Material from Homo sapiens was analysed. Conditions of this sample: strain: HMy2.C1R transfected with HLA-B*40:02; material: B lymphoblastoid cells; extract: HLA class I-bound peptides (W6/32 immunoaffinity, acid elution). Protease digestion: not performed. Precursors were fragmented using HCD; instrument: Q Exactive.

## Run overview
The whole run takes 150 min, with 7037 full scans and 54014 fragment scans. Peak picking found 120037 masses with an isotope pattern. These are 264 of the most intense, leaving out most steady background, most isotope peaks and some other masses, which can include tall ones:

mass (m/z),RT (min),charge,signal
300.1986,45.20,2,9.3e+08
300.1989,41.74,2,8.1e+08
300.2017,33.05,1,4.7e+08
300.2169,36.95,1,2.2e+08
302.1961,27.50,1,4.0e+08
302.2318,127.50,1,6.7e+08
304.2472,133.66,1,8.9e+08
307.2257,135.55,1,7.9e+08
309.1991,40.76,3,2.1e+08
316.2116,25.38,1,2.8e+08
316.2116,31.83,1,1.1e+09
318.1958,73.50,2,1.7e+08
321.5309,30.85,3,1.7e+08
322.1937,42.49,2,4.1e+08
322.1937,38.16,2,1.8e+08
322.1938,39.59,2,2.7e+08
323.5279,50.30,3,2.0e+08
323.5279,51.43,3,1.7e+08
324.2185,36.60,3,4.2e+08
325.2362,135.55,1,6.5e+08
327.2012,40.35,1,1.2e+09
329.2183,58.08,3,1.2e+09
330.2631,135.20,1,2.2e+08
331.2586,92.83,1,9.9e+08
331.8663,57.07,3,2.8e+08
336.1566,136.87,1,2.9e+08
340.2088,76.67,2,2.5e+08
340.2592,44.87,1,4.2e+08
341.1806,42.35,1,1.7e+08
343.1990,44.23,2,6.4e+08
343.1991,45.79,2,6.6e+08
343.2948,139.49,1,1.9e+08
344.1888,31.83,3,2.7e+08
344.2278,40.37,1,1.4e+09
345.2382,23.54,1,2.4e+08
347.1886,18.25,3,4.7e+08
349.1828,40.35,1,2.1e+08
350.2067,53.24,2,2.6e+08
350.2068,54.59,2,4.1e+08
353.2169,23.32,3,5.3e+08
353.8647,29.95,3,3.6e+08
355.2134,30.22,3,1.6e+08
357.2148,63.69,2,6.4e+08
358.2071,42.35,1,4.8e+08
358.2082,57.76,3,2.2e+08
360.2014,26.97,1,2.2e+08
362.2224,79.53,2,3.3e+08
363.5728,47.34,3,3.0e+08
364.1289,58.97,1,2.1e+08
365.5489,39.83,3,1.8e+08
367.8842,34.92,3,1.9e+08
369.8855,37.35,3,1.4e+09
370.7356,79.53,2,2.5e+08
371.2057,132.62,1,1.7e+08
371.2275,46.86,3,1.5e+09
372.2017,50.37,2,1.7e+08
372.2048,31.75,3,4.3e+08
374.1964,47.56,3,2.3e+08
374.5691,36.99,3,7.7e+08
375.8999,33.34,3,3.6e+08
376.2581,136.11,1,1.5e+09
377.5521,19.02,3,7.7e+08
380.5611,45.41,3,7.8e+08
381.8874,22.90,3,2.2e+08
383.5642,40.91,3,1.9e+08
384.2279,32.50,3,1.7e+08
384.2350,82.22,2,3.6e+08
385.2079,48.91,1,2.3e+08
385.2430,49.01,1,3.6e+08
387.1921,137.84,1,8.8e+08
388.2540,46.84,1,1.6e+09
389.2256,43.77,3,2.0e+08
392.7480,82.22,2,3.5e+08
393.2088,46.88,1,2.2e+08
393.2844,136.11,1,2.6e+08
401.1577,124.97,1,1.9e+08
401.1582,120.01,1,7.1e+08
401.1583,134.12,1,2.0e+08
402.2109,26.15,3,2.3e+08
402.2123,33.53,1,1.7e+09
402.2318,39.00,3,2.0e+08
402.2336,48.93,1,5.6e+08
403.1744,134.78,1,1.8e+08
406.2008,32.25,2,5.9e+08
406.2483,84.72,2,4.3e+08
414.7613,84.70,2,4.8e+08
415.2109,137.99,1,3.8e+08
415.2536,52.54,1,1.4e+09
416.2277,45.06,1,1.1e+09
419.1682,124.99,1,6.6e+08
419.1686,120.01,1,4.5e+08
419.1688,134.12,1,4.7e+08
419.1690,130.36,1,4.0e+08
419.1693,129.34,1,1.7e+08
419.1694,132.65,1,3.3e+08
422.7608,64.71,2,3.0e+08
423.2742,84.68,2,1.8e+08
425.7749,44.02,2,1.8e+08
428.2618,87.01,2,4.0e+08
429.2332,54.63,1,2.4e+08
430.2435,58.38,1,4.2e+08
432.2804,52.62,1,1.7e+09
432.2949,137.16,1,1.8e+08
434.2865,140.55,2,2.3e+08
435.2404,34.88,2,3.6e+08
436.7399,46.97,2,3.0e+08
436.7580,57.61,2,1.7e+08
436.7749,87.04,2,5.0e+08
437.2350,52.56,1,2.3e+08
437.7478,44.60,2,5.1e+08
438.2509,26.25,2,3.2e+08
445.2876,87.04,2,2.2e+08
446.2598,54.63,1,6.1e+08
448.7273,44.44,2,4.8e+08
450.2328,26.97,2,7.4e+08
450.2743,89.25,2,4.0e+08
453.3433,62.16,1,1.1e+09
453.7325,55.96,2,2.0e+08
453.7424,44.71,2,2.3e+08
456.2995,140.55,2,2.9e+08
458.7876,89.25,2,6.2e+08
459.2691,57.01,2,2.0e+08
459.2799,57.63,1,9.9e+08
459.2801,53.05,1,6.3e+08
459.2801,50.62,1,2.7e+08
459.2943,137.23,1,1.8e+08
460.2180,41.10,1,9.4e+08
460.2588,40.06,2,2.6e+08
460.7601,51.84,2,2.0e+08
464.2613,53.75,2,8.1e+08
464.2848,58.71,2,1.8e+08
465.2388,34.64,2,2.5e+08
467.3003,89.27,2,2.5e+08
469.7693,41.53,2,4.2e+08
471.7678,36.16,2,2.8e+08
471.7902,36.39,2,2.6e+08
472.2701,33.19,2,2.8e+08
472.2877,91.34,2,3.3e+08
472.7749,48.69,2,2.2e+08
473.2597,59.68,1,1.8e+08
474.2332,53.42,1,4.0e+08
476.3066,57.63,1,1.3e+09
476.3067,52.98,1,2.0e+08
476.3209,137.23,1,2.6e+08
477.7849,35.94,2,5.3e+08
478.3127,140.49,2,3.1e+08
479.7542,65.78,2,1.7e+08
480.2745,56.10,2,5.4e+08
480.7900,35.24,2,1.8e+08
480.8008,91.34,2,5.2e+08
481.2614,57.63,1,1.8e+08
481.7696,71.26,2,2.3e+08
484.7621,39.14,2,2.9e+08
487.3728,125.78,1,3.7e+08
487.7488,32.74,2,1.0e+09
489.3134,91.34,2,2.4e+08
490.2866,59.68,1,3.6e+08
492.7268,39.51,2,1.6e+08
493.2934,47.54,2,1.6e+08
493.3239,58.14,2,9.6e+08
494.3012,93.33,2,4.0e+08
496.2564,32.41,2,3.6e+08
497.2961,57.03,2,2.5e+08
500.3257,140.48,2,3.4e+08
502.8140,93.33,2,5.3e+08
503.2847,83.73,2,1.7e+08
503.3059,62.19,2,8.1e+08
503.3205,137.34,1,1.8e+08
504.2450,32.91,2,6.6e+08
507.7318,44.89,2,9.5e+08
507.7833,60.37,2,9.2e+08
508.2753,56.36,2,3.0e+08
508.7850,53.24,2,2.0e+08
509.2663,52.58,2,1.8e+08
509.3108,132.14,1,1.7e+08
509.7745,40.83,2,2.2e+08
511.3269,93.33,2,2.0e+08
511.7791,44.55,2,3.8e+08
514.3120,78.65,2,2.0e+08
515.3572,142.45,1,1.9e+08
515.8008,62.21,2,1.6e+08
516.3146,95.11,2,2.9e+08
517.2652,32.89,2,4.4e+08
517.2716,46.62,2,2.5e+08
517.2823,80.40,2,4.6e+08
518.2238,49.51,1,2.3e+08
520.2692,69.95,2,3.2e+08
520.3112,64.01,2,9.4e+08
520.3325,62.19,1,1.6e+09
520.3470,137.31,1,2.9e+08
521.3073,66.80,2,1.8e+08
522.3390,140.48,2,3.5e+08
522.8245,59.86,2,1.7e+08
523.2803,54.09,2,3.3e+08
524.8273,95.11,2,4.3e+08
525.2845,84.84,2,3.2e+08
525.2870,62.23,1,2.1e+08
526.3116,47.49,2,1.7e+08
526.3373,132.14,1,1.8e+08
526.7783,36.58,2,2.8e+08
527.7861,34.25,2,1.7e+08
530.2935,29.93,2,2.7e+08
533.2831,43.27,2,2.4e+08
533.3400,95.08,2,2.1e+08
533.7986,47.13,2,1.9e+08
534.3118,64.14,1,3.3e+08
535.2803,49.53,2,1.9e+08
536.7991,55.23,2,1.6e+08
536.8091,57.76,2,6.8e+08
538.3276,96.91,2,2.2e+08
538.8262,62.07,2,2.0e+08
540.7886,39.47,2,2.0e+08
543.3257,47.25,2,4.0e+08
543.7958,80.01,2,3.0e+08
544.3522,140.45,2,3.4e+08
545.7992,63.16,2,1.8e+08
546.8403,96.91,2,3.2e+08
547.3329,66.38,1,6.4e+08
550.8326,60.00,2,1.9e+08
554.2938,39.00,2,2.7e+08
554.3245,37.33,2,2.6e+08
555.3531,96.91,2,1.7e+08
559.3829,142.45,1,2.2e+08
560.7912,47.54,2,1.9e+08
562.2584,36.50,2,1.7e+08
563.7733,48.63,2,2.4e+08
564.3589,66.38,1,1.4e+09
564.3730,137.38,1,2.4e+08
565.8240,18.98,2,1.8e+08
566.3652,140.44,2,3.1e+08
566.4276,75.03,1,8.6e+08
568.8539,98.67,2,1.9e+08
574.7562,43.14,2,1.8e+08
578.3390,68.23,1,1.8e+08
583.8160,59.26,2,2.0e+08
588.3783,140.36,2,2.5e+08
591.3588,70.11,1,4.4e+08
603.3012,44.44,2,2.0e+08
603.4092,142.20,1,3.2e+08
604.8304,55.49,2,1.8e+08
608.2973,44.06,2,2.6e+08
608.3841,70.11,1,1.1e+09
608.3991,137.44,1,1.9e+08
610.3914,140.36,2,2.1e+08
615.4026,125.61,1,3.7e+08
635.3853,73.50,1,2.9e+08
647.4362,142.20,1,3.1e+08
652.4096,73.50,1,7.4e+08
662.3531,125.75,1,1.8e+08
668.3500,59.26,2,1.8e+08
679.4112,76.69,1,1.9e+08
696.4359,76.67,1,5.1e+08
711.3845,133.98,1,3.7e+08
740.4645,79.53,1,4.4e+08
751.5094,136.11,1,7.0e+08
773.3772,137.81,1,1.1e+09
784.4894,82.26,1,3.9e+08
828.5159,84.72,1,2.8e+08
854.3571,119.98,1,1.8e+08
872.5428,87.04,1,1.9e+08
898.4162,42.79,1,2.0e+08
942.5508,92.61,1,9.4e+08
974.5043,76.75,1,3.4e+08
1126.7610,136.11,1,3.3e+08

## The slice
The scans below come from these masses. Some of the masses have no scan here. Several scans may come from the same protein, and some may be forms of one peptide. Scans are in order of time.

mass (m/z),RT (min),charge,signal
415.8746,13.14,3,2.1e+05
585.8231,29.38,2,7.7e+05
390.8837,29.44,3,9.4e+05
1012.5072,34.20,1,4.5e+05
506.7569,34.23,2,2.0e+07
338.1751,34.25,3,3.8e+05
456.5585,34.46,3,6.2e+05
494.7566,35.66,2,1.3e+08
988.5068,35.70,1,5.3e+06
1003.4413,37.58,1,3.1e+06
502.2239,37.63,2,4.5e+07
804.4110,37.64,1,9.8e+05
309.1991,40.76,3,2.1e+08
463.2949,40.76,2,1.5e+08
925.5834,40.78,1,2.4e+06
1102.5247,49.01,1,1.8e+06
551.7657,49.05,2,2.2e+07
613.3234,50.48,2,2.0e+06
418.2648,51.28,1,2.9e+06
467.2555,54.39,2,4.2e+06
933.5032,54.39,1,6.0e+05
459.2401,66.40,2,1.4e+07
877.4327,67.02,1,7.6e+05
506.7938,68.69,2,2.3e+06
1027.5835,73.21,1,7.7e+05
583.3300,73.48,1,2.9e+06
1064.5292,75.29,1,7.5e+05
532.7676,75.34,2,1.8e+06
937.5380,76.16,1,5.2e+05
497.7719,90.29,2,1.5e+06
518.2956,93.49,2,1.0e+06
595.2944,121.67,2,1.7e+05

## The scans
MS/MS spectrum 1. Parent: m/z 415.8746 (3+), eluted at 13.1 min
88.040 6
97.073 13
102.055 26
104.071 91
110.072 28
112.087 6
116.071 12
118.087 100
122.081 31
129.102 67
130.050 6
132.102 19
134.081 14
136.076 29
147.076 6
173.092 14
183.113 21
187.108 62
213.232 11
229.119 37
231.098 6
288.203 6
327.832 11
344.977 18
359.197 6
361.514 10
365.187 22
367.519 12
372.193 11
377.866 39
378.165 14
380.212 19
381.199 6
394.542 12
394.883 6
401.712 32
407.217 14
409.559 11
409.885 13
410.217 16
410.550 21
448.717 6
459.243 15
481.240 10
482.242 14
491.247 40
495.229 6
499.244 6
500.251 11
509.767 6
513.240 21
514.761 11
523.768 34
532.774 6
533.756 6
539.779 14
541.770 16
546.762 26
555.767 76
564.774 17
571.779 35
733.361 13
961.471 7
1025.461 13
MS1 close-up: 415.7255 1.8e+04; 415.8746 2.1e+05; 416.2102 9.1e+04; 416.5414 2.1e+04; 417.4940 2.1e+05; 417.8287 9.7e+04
Peak assignments: nothing assigned
Proposed peptide: unknown

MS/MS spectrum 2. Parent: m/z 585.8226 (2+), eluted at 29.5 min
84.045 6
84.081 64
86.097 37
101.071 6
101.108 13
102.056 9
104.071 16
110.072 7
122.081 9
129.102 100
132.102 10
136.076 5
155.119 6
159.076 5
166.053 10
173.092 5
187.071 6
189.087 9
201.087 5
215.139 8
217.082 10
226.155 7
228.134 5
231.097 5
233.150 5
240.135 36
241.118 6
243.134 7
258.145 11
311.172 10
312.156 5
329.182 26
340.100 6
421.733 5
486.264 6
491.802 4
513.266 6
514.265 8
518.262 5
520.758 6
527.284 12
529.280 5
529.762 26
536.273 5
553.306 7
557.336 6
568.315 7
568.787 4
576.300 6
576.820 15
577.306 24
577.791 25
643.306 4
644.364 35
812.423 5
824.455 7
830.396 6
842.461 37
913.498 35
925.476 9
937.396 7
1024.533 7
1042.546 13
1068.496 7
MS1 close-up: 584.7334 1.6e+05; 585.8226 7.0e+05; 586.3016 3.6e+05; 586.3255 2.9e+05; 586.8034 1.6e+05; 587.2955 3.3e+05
Peak assignments: 84.05 is imm E-H2O, 84.08 is imm K-NH3, 86.10 is imm L/I, 101.11 is a(1), 102.06 is imm E, 132.10 is y(1), 159.08 is internal GT, 173.09 is internal EA-CO, 187.07 is internal EG, 201.09 is internal EA, 215.14 is y(2)-H2O, 226.16 is internal PK, 233.15 is y(2), 240.14 is b(2)-H2O, 241.12 is b(2)-NH3, 258.15 is b(2), 311.17 is b(3)-H2O, 312.16 is b(3)-NH3, 329.18 is b(3), 421.73 is y(8)++, 513.27 is y(10)-NH3++, 527.28 is b(5), 576.82 is prec-H2O++, 577.31 is prec-NH3++, 644.36 is y(6), 824.46 is y(8)-H2O, 842.46 is y(8), 913.50 is y(9), 1024.53 is y(10)-H2O, 1042.55 is y(10)
Proposed peptide: KEAPTPKEGTL
Reliability: very strong

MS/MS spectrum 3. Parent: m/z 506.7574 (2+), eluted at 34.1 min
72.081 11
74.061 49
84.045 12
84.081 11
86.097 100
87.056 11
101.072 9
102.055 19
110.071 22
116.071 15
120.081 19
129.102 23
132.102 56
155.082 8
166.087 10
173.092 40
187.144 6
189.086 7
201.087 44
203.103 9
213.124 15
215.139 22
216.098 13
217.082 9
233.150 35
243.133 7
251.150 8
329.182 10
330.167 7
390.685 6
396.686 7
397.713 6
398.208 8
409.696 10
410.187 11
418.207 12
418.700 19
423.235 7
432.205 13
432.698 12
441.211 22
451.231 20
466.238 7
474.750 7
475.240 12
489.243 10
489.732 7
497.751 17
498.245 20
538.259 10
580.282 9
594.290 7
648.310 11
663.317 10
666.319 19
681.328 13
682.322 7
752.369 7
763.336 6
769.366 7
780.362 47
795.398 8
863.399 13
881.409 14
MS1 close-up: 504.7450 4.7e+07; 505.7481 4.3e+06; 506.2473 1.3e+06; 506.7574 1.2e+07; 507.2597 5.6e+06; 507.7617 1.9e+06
Peak assignments: 74.06 is imm T, 84.05 is imm E-H2O, 86.10 is imm L/I, 87.06 is imm N, 101.07 is imm Q, 102.06 is imm E, 110.07 is imm H, 132.10 is y(1), 173.09 is a(2), 201.09 is b(2), 215.14 is y(2)-H2O, 216.10 is internal SQ, 233.15 is y(2), 243.13 is internal EL, 251.15 is internal LH, 329.18 is y(3)-H2O, 330.17 is y(3)-NH3, 390.69 is b(7)++, 397.71 is y(7)-H2O++, 398.21 is y(7)-NH3++, 423.24 is a(4), 432.21 is b(8)-H2O++, 432.70 is b(8)-NH3++, 441.21 is b(8)++, 451.23 is b(4), 466.24 is internal LHSQ, 497.75 is prec-H2O++, 498.25 is prec-NH3++, 538.26 is b(5), 648.31 is b(6)-H2O, 666.32 is b(6), 681.33 is y(6)-H2O, 682.32 is y(6)-NH3, 752.37 is a(7), 763.34 is b(7)-NH3, 780.36 is b(7), 795.40 is y(7)-NH3, 863.40 is b(8)-H2O, 881.41 is b(8)
Proposed peptide: AELHSQNTL
Reliability: very strong

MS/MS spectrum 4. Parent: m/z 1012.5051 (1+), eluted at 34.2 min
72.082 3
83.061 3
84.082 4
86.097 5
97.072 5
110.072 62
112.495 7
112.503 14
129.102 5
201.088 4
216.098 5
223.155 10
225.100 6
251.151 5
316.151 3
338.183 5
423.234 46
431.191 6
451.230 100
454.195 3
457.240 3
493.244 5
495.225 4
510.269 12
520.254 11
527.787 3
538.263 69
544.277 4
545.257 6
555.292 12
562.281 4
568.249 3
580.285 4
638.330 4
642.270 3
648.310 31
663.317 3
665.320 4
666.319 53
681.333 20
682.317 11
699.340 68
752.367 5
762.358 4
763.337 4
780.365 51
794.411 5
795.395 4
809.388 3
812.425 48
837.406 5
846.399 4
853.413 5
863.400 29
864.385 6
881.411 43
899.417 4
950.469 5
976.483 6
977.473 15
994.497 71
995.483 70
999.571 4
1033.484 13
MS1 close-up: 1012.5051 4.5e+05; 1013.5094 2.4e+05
Same neutral mass as scan 3, at another charge and at about the same time. Recurring here: scan 3's b(2), b(4), b(5), b(6), b(7) and b(8).
Peak assignments: 86.10 is imm L/I, 110.07 is imm H, 201.09 is b(2), 216.10 is internal SQ, 223.16 is internal LH-CO, 225.10 is internal HS, 251.15 is internal LH, 338.18 is internal LHS, 423.23 is a(4), 431.19 is internal SQNT, 451.23 is b(4), 457.24 is y(4)-H2O, 510.27 is a(5), 520.25 is b(5)-H2O, 538.26 is b(5), 544.28 is y(5)-H2O, 545.26 is y(5)-NH3, 562.28 is y(5), 638.33 is a(6), 648.31 is b(6)-H2O, 666.32 is b(6), 681.33 is y(6)-H2O, 682.32 is y(6)-NH3, 699.34 is y(6), 752.37 is a(7), 762.36 is b(7)-H2O, 763.34 is b(7)-NH3, 780.37 is b(7), 794.41 is y(7)-H2O, 795.40 is y(7)-NH3, 812.43 is y(7), 853.41 is a(8), 863.40 is b(8)-H2O, 864.39 is b(8)-NH3, 881.41 is b(8), 994.50 is prec-H2O, 995.48 is prec-NH3
Proposed peptide: AELHSQNTL
Reliability: very strong

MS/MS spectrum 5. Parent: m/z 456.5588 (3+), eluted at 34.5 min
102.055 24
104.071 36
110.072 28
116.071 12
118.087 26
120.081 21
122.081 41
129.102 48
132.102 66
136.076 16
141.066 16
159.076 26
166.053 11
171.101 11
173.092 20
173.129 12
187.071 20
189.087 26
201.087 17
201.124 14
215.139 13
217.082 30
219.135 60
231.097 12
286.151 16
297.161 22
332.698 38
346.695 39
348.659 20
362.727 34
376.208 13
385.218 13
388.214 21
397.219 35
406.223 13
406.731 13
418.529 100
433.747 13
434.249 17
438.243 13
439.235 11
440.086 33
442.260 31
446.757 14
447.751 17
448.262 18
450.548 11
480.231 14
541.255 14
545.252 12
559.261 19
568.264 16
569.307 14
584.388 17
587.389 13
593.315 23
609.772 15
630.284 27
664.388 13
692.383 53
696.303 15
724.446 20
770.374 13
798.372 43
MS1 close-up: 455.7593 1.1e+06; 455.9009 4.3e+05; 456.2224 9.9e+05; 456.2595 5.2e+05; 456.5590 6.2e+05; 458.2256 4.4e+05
Peak assignments: nothing assigned
Proposed peptide: unassigned
Some peaks fit a peptide that may have been co-isolated: GEHRLVTV [z=2] - 118.09 is y(1), 187.07 is b(2), 219.14 is y(2), 480.23 is b(4), 587.39 is y(5), 593.32 is b(5), 692.38 is b(6), 724.45 is y(6)

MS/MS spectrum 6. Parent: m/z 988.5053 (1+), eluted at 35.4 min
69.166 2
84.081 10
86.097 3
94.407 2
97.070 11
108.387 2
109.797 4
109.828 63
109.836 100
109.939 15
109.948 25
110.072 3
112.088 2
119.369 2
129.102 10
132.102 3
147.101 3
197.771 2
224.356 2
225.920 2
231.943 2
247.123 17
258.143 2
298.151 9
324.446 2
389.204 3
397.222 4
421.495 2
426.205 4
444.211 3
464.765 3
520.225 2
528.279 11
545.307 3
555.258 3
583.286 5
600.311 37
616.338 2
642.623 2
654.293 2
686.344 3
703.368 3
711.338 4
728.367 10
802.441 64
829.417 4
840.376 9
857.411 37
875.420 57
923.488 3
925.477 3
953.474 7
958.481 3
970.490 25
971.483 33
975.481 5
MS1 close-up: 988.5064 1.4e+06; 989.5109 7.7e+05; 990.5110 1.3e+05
Peak assignments: 86.10 is imm L/I, 112.09 is imm R-NH3, 132.10 is y(1), 258.14 is a(3), 389.20 is y(3), 426.21 is b(5)-H2O, 444.21 is b(5), 528.28 is y(4)-NH3, 545.31 is y(4), 583.29 is b(6)-NH3, 600.31 is b(6), 616.34 is y(5), 686.34 is y(6)-NH3, 703.37 is y(6), 711.34 is b(7)-NH3, 728.37 is b(7), 802.44 is y(7), 829.42 is a(8), 840.38 is b(8)-NH3, 857.41 is b(8), 970.49 is prec-H2O, 971.48 is prec-NH3
Proposed peptide: GEVSARQEL
Reliability: very strong

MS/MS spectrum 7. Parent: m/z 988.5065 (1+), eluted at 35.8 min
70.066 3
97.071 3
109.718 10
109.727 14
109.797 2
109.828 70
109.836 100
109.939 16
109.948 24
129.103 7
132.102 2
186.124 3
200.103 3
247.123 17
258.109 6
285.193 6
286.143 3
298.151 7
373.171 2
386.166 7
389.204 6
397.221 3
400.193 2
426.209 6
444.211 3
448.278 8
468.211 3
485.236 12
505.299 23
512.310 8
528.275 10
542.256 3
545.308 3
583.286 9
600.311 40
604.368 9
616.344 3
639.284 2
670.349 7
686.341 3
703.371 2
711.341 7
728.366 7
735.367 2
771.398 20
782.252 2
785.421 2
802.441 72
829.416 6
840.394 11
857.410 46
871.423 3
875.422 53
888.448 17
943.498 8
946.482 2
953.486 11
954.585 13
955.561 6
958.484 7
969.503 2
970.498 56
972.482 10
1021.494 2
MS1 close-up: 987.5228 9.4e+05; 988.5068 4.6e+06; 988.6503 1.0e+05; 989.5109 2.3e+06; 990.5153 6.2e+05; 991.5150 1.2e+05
Same precursor as scan 6 and at about the same time. Recurring here: scan 6's b(7), b(8), y(1), y(3), y(4), y(5), y(6) and y(7).
Peak assignments: 132.10 is y(1), 286.14 is b(3), 373.17 is b(4), 389.20 is y(3), 444.21 is b(5), 528.28 is y(4)-NH3, 545.31 is y(4), 583.29 is b(6)-NH3, 600.31 is b(6), 616.34 is y(5), 686.34 is y(6)-NH3, 703.37 is y(6), 711.34 is b(7)-NH3, 728.37 is b(7), 785.42 is y(7)-NH3, 802.44 is y(7), 829.42 is a(8), 840.39 is b(8)-NH3, 857.41 is b(8), 970.50 is prec-H2O
Proposed peptide: GEVSARQEL
Reliability: very strong

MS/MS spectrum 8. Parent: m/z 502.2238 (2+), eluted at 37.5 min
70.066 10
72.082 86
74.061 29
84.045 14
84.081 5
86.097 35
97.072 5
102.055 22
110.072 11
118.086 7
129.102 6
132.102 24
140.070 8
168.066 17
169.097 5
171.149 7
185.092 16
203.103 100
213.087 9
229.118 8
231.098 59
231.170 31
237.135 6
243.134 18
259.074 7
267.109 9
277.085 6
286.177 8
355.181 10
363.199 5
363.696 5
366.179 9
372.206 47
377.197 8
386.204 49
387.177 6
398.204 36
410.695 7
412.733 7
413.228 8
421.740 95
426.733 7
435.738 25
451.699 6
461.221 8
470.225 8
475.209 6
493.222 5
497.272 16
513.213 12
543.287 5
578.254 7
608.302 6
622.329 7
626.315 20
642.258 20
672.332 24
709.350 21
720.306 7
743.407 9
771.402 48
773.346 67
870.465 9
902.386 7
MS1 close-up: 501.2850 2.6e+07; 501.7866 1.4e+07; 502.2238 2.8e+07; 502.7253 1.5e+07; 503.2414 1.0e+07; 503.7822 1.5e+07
Peak assignments: 72.08 is imm V, 74.06 is a(1), 84.05 is imm E-H2O, 86.10 is imm L/I, 102.06 is imm E, 110.07 is imm H, 132.10 is y(1), 203.10 is a(2), 213.09 is b(2)-H2O, 229.12 is internal EV, 231.10 is b(2), 237.14 is internal VH, 243.13 is y(2)-H2O, 259.07 is internal EM[+15.9949]-H2O, 267.11 is internal HE, 277.09 is internal EM[+15.9949], 355.18 is y(6)-CH4SO++, 366.18 is internal EVH, 387.18 is y(6)++, 398.20 is y(3), 451.70 is y(7)++, 470.23 is prec-CH4SO++, 493.22 is prec-H2O++, 497.27 is y(4), 513.21 is internal M[+15.9949]EVH, 608.30 is y(5)-H2O, 626.32 is y(5), 709.35 is y(6)-CH4SO, 773.35 is y(6), 902.39 is y(7)
Proposed peptide: TEM[+15.9949]EVHEL
Reliability: very strong

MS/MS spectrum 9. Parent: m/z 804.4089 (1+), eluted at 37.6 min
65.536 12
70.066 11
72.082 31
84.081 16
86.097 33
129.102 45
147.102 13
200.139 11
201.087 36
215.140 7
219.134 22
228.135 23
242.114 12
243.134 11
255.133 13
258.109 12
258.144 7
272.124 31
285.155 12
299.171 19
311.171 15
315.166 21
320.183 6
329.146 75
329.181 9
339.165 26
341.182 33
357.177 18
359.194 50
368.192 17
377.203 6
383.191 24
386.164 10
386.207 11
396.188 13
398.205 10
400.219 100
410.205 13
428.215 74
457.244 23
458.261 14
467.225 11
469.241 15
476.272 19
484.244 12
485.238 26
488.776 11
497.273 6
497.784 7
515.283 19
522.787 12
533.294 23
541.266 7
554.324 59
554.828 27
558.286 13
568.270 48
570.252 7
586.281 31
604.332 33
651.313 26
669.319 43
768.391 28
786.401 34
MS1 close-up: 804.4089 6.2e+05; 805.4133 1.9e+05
Peak assignments: 72.08 is imm V, 201.09 is b(2), 219.13 is y(2), 228.14 is internal AGV, 258.11 is internal EAG, 258.14 is internal VGT, 272.12 is b(3), 285.16 is internal AGVG, 315.17 is internal GVGT, 320.18 is y(3), 329.15 is b(4), 357.18 is internal EAGV, 359.19 is y(4)-H2O, 377.20 is y(4), 400.22 is a(5), 410.21 is b(5)-H2O, 428.22 is b(5), 457.24 is a(6), 458.26 is y(5)-H2O, 467.23 is b(6)-H2O, 476.27 is y(5), 485.24 is b(6), 515.28 is y(6)-H2O, 533.29 is y(6), 558.29 is a(7), 568.27 is b(7)-H2O, 586.28 is b(7), 604.33 is y(7), 669.32 is b(8)-H2O, 786.40 is prec-H2O
Proposed peptide: AEAGVGTTV
Reliability: very strong

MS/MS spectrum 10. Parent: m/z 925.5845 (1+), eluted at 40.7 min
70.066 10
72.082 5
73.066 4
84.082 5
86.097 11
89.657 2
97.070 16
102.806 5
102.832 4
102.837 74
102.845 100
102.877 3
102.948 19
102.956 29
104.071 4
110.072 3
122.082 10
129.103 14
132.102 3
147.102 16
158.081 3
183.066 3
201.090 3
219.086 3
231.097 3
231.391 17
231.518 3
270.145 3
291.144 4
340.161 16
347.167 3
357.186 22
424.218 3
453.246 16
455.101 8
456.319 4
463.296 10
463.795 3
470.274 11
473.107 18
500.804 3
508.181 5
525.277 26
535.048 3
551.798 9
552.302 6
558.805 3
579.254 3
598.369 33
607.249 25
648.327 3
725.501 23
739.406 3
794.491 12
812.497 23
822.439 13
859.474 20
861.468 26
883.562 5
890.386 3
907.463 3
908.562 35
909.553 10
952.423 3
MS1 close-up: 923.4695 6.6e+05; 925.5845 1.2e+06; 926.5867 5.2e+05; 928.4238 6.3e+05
Peak assignments: 70.07 is imm P, 72.08 is imm V, 84.08 is imm K-NH3, 86.10 is imm L/I, 132.10 is y(1), 201.09 is b(2), 357.19 is b(3), 453.25 is b(4)-NH3, 456.32 is y(4), 470.27 is b(4), 598.37 is b(5), 725.50 is y(6), 794.49 is b(7), 908.56 is prec-NH3
Proposed peptide: AERIKPVL
Reliability: strong

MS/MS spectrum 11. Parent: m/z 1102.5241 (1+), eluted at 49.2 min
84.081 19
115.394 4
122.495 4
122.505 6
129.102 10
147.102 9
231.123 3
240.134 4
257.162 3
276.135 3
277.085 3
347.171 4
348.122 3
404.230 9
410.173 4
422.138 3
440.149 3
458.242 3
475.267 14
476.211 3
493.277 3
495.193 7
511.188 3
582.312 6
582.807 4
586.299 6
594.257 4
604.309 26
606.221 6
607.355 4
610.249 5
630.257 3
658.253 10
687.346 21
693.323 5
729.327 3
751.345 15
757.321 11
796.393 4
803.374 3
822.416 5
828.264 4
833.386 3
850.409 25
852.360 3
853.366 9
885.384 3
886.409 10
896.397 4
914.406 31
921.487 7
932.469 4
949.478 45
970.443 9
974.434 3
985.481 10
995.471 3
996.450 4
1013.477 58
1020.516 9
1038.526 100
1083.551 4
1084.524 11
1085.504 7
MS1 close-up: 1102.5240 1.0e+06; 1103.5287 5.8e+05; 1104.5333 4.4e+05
Peak assignments: 84.08 is imm K-NH3, 257.16 is b(2), 347.17 is internal QFA, 348.12 is internal AEM[+15.9949], 404.23 is b(3), 410.17 is internal M[+15.9949]YV, 422.14 is internal EM[+15.9949]Y-H2O, 440.15 is internal EM[+15.9949]Y, 458.24 is b(4)-NH3, 475.27 is b(4), 476.21 is internal QFAE, 495.19 is internal FAEM[+15.9949], 511.19 is internal AEM[+15.9949]Y, 586.30 is b(5)-H2O, 604.31 is b(5), 610.25 is y(5)-H2O, 687.35 is b(6)-CH4SO, 751.35 is b(6), 850.41 is b(7)-CH4SO, 886.41 is a(7), 896.40 is b(7)-H2O, 914.41 is b(7), 949.48 is b(8)-CH4SO, 974.43 is y(8), 985.48 is a(8), 995.47 is b(8)-H2O, 996.45 is b(8)-NH3, 1013.48 is b(8), 1038.53 is prec-CH4SO, 1084.52 is prec-H2O, 1085.50 is prec-NH3
Proposed peptide: KQFAEM[+15.9949]YVA
Reliability: very strong

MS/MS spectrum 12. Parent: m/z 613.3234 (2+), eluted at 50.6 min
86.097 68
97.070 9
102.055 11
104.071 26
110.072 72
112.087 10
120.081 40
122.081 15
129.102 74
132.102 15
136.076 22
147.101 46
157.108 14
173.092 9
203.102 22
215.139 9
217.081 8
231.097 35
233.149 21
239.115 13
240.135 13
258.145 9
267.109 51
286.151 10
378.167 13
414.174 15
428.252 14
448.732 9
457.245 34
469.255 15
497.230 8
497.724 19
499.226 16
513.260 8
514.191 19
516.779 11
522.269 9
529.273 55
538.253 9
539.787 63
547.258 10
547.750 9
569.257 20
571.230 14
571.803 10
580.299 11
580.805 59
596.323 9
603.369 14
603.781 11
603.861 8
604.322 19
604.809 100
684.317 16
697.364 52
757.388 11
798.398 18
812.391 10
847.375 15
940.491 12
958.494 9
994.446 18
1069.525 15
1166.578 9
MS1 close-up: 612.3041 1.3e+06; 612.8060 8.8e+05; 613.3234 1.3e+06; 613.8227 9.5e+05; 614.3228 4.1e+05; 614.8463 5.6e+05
Peak assignments: 102.06 is imm E, 112.09 is imm R-NH3, 120.08 is imm F, 286.15 is b(2), 448.73 is b(7)-NH3++, 457.25 is b(7)++, 469.26 is y(3), 522.27 is b(8)-NH3++, 529.27 is b(4), 604.81 is prec-NH3++, 697.36 is y(5), 757.39 is b(6), 812.39 is y(6), 940.49 is y(7), 1069.53 is y(8)
Proposed peptide: REKDVERFF
Reliability: strong

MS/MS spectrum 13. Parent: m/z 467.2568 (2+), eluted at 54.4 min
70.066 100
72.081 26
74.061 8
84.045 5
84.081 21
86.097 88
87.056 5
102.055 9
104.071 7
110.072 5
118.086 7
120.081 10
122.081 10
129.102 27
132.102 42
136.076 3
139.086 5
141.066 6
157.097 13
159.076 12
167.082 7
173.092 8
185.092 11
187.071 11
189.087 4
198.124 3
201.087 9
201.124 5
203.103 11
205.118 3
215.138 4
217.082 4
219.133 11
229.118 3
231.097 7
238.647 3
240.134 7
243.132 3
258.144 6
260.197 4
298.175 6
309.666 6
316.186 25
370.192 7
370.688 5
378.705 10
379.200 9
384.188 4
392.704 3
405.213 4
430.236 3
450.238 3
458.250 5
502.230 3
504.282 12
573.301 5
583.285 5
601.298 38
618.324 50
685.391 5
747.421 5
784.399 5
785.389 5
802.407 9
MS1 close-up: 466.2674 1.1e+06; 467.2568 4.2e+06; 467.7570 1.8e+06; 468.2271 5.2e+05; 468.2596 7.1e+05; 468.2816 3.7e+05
Peak assignments: 70.07 is imm P, 72.08 is imm V, 84.05 is imm E-H2O, 84.08 is imm K-NH3, 86.10 is imm L/I, 87.06 is imm N, 102.06 is imm E, 120.08 is imm F, 132.10 is y(1), 157.10 is internal PS-CO, 167.08 is internal PS-H2O, 185.09 is internal PS, 201.12 is y(2)-H2O, 219.13 is y(2), 240.13 is b(2)-H2O, 258.14 is b(2), 298.18 is y(3)-H2O, 309.67 is b(5)++, 316.19 is y(3), 392.70 is b(7)-H2O++, 405.21 is b(3), 458.25 is prec-H2O++, 504.28 is b(4), 601.30 is b(5)-NH3, 618.32 is b(5), 784.40 is b(7)-H2O, 785.39 is b(7)-NH3, 802.41 is b(7)
Proposed peptide: KEFVNPSL
Reliability: very strong

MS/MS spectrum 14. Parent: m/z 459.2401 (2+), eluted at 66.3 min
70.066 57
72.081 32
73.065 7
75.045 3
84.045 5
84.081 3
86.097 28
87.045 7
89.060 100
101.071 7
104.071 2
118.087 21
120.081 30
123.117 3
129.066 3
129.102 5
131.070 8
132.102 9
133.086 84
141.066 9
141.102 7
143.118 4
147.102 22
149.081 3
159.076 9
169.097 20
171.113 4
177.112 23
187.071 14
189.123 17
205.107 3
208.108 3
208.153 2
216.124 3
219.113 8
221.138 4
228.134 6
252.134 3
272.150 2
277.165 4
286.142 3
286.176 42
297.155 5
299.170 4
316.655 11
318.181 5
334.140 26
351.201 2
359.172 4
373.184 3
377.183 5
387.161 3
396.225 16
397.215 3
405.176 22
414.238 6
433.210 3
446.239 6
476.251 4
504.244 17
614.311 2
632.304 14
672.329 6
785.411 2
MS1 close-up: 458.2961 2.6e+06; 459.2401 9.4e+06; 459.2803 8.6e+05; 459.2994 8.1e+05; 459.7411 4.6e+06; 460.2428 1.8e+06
Peak assignments: 70.07 is imm P, 72.08 is imm V, 84.05 is imm Q-NH3, 101.07 is imm Q, 118.09 is y(1), 120.08 is imm F, 159.08 is a(2), 171.11 is y(2)-H2O, 187.07 is b(2), 189.12 is y(2), 286.18 is y(3), 297.16 is internal QPA, 299.17 is internal AVQ, 318.18 is internal FAV, 334.14 is b(3), 377.18 is a(4), 396.23 is y(4)-H2O, 405.18 is b(4), 414.24 is y(4), 433.21 is internal DFAV, 446.24 is internal FAVQ, 476.25 is a(5), 504.24 is b(5), 632.30 is b(6)
Proposed peptide: ADFAVQPAV
Reliability: very strong

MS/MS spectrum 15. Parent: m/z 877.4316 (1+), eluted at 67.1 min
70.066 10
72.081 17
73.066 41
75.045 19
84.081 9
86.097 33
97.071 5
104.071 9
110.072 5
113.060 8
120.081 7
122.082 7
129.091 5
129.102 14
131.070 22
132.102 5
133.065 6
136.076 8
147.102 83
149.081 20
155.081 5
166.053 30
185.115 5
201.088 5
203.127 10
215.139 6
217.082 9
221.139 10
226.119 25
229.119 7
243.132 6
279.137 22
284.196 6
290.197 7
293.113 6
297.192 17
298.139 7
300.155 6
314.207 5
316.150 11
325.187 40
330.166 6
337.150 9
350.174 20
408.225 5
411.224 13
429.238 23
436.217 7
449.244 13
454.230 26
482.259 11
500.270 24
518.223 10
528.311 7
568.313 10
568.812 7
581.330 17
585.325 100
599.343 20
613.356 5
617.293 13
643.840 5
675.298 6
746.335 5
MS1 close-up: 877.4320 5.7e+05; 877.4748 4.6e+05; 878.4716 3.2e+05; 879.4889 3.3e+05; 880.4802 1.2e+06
Peak assignments: 70.07 is imm P, 72.08 is imm V, 86.10 is imm L/I, 132.10 is y(1), 136.08 is imm Y, 226.12 is internal PGA, 243.13 is y(2)-H2O, 293.11 is b(2), 300.16 is internal AVE, 325.19 is internal PGAV, 454.23 is internal PGAVE, 518.22 is b(5), 585.33 is y(6), 617.29 is b(6), 746.34 is b(7)
Proposed peptide: YEPGAVEL
Reliability: strong

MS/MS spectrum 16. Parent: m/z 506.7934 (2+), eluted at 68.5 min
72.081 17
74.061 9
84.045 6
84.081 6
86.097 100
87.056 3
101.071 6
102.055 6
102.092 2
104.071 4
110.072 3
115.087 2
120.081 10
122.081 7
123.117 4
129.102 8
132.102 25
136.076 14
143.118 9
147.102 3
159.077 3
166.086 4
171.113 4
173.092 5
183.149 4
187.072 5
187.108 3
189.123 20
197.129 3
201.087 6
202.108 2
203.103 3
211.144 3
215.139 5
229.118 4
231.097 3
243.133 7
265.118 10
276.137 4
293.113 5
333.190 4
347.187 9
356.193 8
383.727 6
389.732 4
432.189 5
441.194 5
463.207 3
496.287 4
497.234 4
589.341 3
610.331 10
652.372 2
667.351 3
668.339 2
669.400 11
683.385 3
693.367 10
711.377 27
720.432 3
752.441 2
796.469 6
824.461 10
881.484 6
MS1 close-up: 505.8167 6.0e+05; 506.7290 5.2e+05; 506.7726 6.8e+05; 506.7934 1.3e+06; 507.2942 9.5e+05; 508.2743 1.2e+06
Peak assignments: 74.06 is imm T, 84.05 is imm E-H2O, 86.10 is imm L/I, 87.06 is imm N, 102.06 is imm E, 132.10 is y(1), 171.11 is y(2)-H2O, 183.15 is internal PL-CO, 189.12 is y(2), 197.13 is internal TI-H2O, 211.14 is internal PL, 215.14 is internal TI, 347.19 is b(6)-H2O++, 356.19 is b(6)++, 496.29 is b(4), 610.33 is b(5), 683.39 is a(6), 693.37 is b(6)-H2O, 711.38 is b(6), 796.47 is a(7), 824.46 is b(7), 881.48 is b(8)
Proposed peptide: REPLNTIGL
Reliability: very strong

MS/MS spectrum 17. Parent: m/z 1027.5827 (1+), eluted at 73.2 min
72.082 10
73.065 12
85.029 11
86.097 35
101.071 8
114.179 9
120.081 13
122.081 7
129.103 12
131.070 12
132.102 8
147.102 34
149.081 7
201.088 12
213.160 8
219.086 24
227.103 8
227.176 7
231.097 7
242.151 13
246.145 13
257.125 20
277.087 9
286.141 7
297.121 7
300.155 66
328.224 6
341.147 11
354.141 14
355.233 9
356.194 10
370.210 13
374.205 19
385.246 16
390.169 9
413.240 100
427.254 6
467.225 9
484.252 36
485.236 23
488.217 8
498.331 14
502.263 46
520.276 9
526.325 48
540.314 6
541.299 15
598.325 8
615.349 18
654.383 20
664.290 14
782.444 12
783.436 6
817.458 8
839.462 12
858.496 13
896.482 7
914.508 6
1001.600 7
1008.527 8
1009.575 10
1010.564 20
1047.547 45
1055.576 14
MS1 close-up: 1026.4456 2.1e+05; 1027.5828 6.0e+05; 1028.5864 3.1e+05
Peak assignments: 72.08 is imm V, 86.10 is imm L/I, 101.07 is imm Q, 132.10 is y(1), 201.09 is b(2), 213.16 is internal VL, 227.18 is internal LI, 242.15 is internal IQ, 246.15 is y(3), 257.13 is internal QQ, 300.16 is b(3), 355.23 is internal LIQ, 356.19 is y(4)-H2O, 370.21 is internal IQQ, 374.21 is y(4), 385.25 is a(4), 413.24 is b(4), 485.24 is y(5)-NH3, 498.33 is a(5), 502.26 is y(5), 526.33 is b(5), 598.33 is y(6)-NH3, 615.35 is y(6), 654.38 is b(6), 782.44 is b(7), 839.46 is b(8), 896.48 is b(9), 1009.58 is prec-H2O
Proposed peptide: AEVLIQQGGL
Reliability: very strong

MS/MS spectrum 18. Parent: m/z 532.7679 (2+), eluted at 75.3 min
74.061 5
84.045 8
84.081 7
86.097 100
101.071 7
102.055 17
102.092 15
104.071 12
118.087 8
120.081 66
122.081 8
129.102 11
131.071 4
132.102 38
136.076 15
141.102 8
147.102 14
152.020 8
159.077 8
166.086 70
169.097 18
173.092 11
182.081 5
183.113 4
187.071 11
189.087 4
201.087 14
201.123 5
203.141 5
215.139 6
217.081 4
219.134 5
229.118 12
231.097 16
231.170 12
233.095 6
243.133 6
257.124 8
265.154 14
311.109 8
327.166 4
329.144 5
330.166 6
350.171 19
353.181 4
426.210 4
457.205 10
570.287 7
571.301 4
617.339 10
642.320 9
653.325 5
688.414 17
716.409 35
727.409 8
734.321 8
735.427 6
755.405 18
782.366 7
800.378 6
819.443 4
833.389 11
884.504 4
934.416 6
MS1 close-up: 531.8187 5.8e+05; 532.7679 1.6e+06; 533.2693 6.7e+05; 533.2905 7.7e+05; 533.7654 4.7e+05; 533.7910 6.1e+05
Peak assignments: 74.06 is imm T, 84.05 is imm E-H2O, 86.10 is imm L/I, 101.07 is imm Q, 102.06 is imm E, 120.08 is imm F, 166.09 is y(1), 173.09 is a(2), 201.09 is b(2), 265.15 is y(2), 329.14 is b(3), 330.17 is internal TEV, 457.21 is b(4), 570.29 is b(5), 653.33 is b(6)-H2O, 782.37 is b(7)-H2O, 800.38 is b(7)
Proposed peptide: AEQQITEVF
Reliability: very strong

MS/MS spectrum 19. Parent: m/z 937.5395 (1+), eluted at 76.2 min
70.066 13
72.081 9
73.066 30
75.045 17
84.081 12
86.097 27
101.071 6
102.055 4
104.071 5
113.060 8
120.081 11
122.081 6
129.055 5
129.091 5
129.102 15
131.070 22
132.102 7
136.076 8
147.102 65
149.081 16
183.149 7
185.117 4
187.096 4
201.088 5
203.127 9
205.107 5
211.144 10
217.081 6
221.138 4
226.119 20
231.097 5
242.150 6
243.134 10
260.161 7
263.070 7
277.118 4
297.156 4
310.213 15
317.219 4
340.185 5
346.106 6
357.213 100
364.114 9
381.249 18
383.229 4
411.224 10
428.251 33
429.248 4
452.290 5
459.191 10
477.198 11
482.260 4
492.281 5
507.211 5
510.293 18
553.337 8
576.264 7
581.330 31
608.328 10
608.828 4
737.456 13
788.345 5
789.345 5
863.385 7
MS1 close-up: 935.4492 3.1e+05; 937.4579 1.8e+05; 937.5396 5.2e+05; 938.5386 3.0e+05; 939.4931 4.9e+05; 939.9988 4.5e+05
Peak assignments: 70.07 is imm P, 72.08 is imm V, 86.10 is imm L/I, 101.07 is imm Q, 102.06 is imm E, 132.10 is y(1), 201.09 is b(2), 242.15 is y(2)-H2O, 260.16 is y(2), 297.16 is internal APQ, 310.21 is internal PLV, 340.19 is internal EPL, 357.21 is y(3), 381.25 is internal PLVA, 383.23 is a(4), 411.22 is b(4), 428.25 is y(4), 492.28 is b(5)-H2O, 510.29 is b(5), 553.34 is a(6), 581.33 is b(6), 737.46 is y(7)
Proposed peptide: AEPLVAPQL
Reliability: very strong

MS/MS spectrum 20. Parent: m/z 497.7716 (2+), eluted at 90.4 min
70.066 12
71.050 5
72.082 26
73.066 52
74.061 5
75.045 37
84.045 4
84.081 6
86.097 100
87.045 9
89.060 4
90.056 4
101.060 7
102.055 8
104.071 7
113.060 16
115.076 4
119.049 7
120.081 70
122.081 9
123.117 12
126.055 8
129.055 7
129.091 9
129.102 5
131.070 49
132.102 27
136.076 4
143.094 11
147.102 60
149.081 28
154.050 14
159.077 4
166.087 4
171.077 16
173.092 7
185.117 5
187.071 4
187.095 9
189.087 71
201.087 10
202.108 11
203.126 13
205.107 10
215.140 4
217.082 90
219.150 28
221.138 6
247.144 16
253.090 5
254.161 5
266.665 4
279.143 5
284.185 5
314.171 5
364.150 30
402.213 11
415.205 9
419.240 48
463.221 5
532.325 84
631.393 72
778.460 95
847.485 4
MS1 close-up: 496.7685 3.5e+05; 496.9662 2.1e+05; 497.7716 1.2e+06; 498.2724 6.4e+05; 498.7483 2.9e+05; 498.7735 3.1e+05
Peak assignments: 70.07 is imm P, 72.08 is imm V, 84.05 is imm E-H2O, 86.10 is imm L/I, 102.06 is imm E, 120.08 is imm F, 166.09 is y(1), 189.09 is a(2), 217.08 is b(2), 219.15 is internal FV-CO, 247.14 is internal FV, 254.16 is internal PR, 266.67 is y(4)++, 364.15 is b(3), 402.21 is y(3)-NH3, 419.24 is y(3), 463.22 is b(4), 532.33 is y(4), 631.39 is y(5), 778.46 is y(6)
Proposed peptide: SEFVLPRF
Reliability: very strong

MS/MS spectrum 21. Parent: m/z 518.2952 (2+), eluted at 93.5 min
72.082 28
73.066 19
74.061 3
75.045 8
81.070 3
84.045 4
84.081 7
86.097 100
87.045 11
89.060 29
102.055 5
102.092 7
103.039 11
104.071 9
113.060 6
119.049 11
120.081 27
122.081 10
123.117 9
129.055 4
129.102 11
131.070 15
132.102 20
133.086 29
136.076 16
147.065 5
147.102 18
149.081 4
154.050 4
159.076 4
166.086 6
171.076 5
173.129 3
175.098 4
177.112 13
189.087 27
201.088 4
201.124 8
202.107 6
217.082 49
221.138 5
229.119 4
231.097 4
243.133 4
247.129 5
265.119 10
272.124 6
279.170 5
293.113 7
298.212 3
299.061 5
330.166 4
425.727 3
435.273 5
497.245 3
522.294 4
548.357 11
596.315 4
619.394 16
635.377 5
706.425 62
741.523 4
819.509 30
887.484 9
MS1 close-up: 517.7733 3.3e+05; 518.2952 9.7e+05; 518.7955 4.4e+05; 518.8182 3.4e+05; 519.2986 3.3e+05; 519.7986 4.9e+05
Peak assignments: 84.05 is imm E-H2O, 86.10 is imm L/I, 102.06 is imm E, 120.08 is imm F, 132.10 is y(1), 159.08 is internal SA, 173.13 is internal IS-CO, 189.09 is a(2), 201.12 is internal IS, 217.08 is b(2), 243.13 is internal EI, 279.17 is y(2), 330.17 is b(3), 435.27 is y(3), 548.36 is y(4), 619.39 is y(5), 706.43 is y(6), 819.51 is y(7)
Proposed peptide: SEISALRFL
Reliability: very strong

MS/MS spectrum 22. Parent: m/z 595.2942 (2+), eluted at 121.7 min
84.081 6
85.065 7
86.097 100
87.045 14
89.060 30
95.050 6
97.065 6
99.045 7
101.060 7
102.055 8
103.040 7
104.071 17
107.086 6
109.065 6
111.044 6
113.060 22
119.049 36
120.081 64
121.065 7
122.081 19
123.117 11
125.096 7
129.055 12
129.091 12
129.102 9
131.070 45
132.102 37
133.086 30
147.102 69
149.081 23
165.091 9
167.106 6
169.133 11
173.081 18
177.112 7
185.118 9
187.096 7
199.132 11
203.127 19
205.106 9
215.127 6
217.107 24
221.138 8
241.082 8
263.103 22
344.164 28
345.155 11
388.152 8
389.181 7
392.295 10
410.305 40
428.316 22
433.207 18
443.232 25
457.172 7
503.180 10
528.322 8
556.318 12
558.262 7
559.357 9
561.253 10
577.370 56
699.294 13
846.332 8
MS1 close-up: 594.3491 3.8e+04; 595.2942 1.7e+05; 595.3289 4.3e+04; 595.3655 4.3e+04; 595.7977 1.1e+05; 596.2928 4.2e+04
Peak assignments: 86.10 is imm L/I, 102.06 is imm E, 120.08 is imm F, 132.10 is y(1), 241.08 is b(2), 344.16 is internal PVM[+15.9949], 388.15 is b(3), 443.23 is internal PVM[+15.9949]V, 503.18 is b(4), 556.32 is internal PVM[+15.9949]VI, 699.29 is b(6), 846.33 is b(7)
Proposed peptide: [-17.0265]-QEFDPVM[+15.9949]VIL
Reliability: very strong

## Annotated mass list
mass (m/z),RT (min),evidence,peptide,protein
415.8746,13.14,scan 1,unassigned,-
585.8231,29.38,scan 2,KEAPTPKEGTL,PRRC2A
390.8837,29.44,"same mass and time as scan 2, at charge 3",KEAPTPKEGTL,PRRC2A
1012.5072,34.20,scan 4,AELHSQNTL,JUN
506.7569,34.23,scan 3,AELHSQNTL,JUN
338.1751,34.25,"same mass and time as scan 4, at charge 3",AELHSQNTL,JUN
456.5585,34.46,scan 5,unassigned,-
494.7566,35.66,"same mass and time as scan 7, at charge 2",GEVSARQEL,EEF2
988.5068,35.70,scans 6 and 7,GEVSARQEL,EEF2
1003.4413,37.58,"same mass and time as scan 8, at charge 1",TEM[+15.9949]EVHEL,PHACTR1
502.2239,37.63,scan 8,TEM[+15.9949]EVHEL,PHACTR1
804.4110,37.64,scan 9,AEAGVGTTV,DHX37
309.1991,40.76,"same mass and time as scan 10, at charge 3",AERIKPVL,EEF2
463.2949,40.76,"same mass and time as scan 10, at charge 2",AERIKPVL,EEF2
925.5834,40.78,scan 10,AERIKPVL,EEF2
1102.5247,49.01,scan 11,KQFAEM[+15.9949]YVA,EEF2
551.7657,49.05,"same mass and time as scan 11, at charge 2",KQFAEM[+15.9949]YVA,EEF2
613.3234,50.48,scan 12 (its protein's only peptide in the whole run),REKDVERFF,SRSF5 (rests on one peptide)
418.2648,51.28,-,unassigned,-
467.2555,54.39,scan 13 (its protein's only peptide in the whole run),KEFVNPSL,BRCA1 (rests on one peptide)
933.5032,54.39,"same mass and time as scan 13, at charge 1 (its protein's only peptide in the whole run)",KEFVNPSL,BRCA1 (rests on one peptide)
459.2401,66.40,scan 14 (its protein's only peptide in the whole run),ADFAVQPAV,CCDC32 (rests on one peptide)
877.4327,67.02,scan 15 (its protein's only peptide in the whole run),YEPGAVEL,TMEM38A (rests on one peptide)
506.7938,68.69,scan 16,REPLNTIGL,TBK1
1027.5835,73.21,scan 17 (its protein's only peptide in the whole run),AEVLIQQGGL,ZFAT (rests on one peptide)
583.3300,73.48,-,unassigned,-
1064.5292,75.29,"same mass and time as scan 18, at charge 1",AEQQITEVF,MKI67
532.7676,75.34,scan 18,AEQQITEVF,MKI67
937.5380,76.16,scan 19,AEPLVAPQL,GNL2
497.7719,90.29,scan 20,SEFVLPRF,UBR3
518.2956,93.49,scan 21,SEISALRFL,VPS33B
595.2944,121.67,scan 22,[-17.0265]-QEFDPVM[+15.9949]VIL,UBR3

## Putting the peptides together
- Scans 6, 7, 10 and 11: 3 peptides of Elongation factor 2 (EEF2, P13639). These scans cover residues 148-155, 226-234 and 620-628 of its 858 residues.
- Scans 20 and 22: 2 peptides of E3 ubiquitin-protein ligase UBR3 (UBR3, Q6ZT12). These scans cover residues 206-213 and 861-870 of its 1888 residues.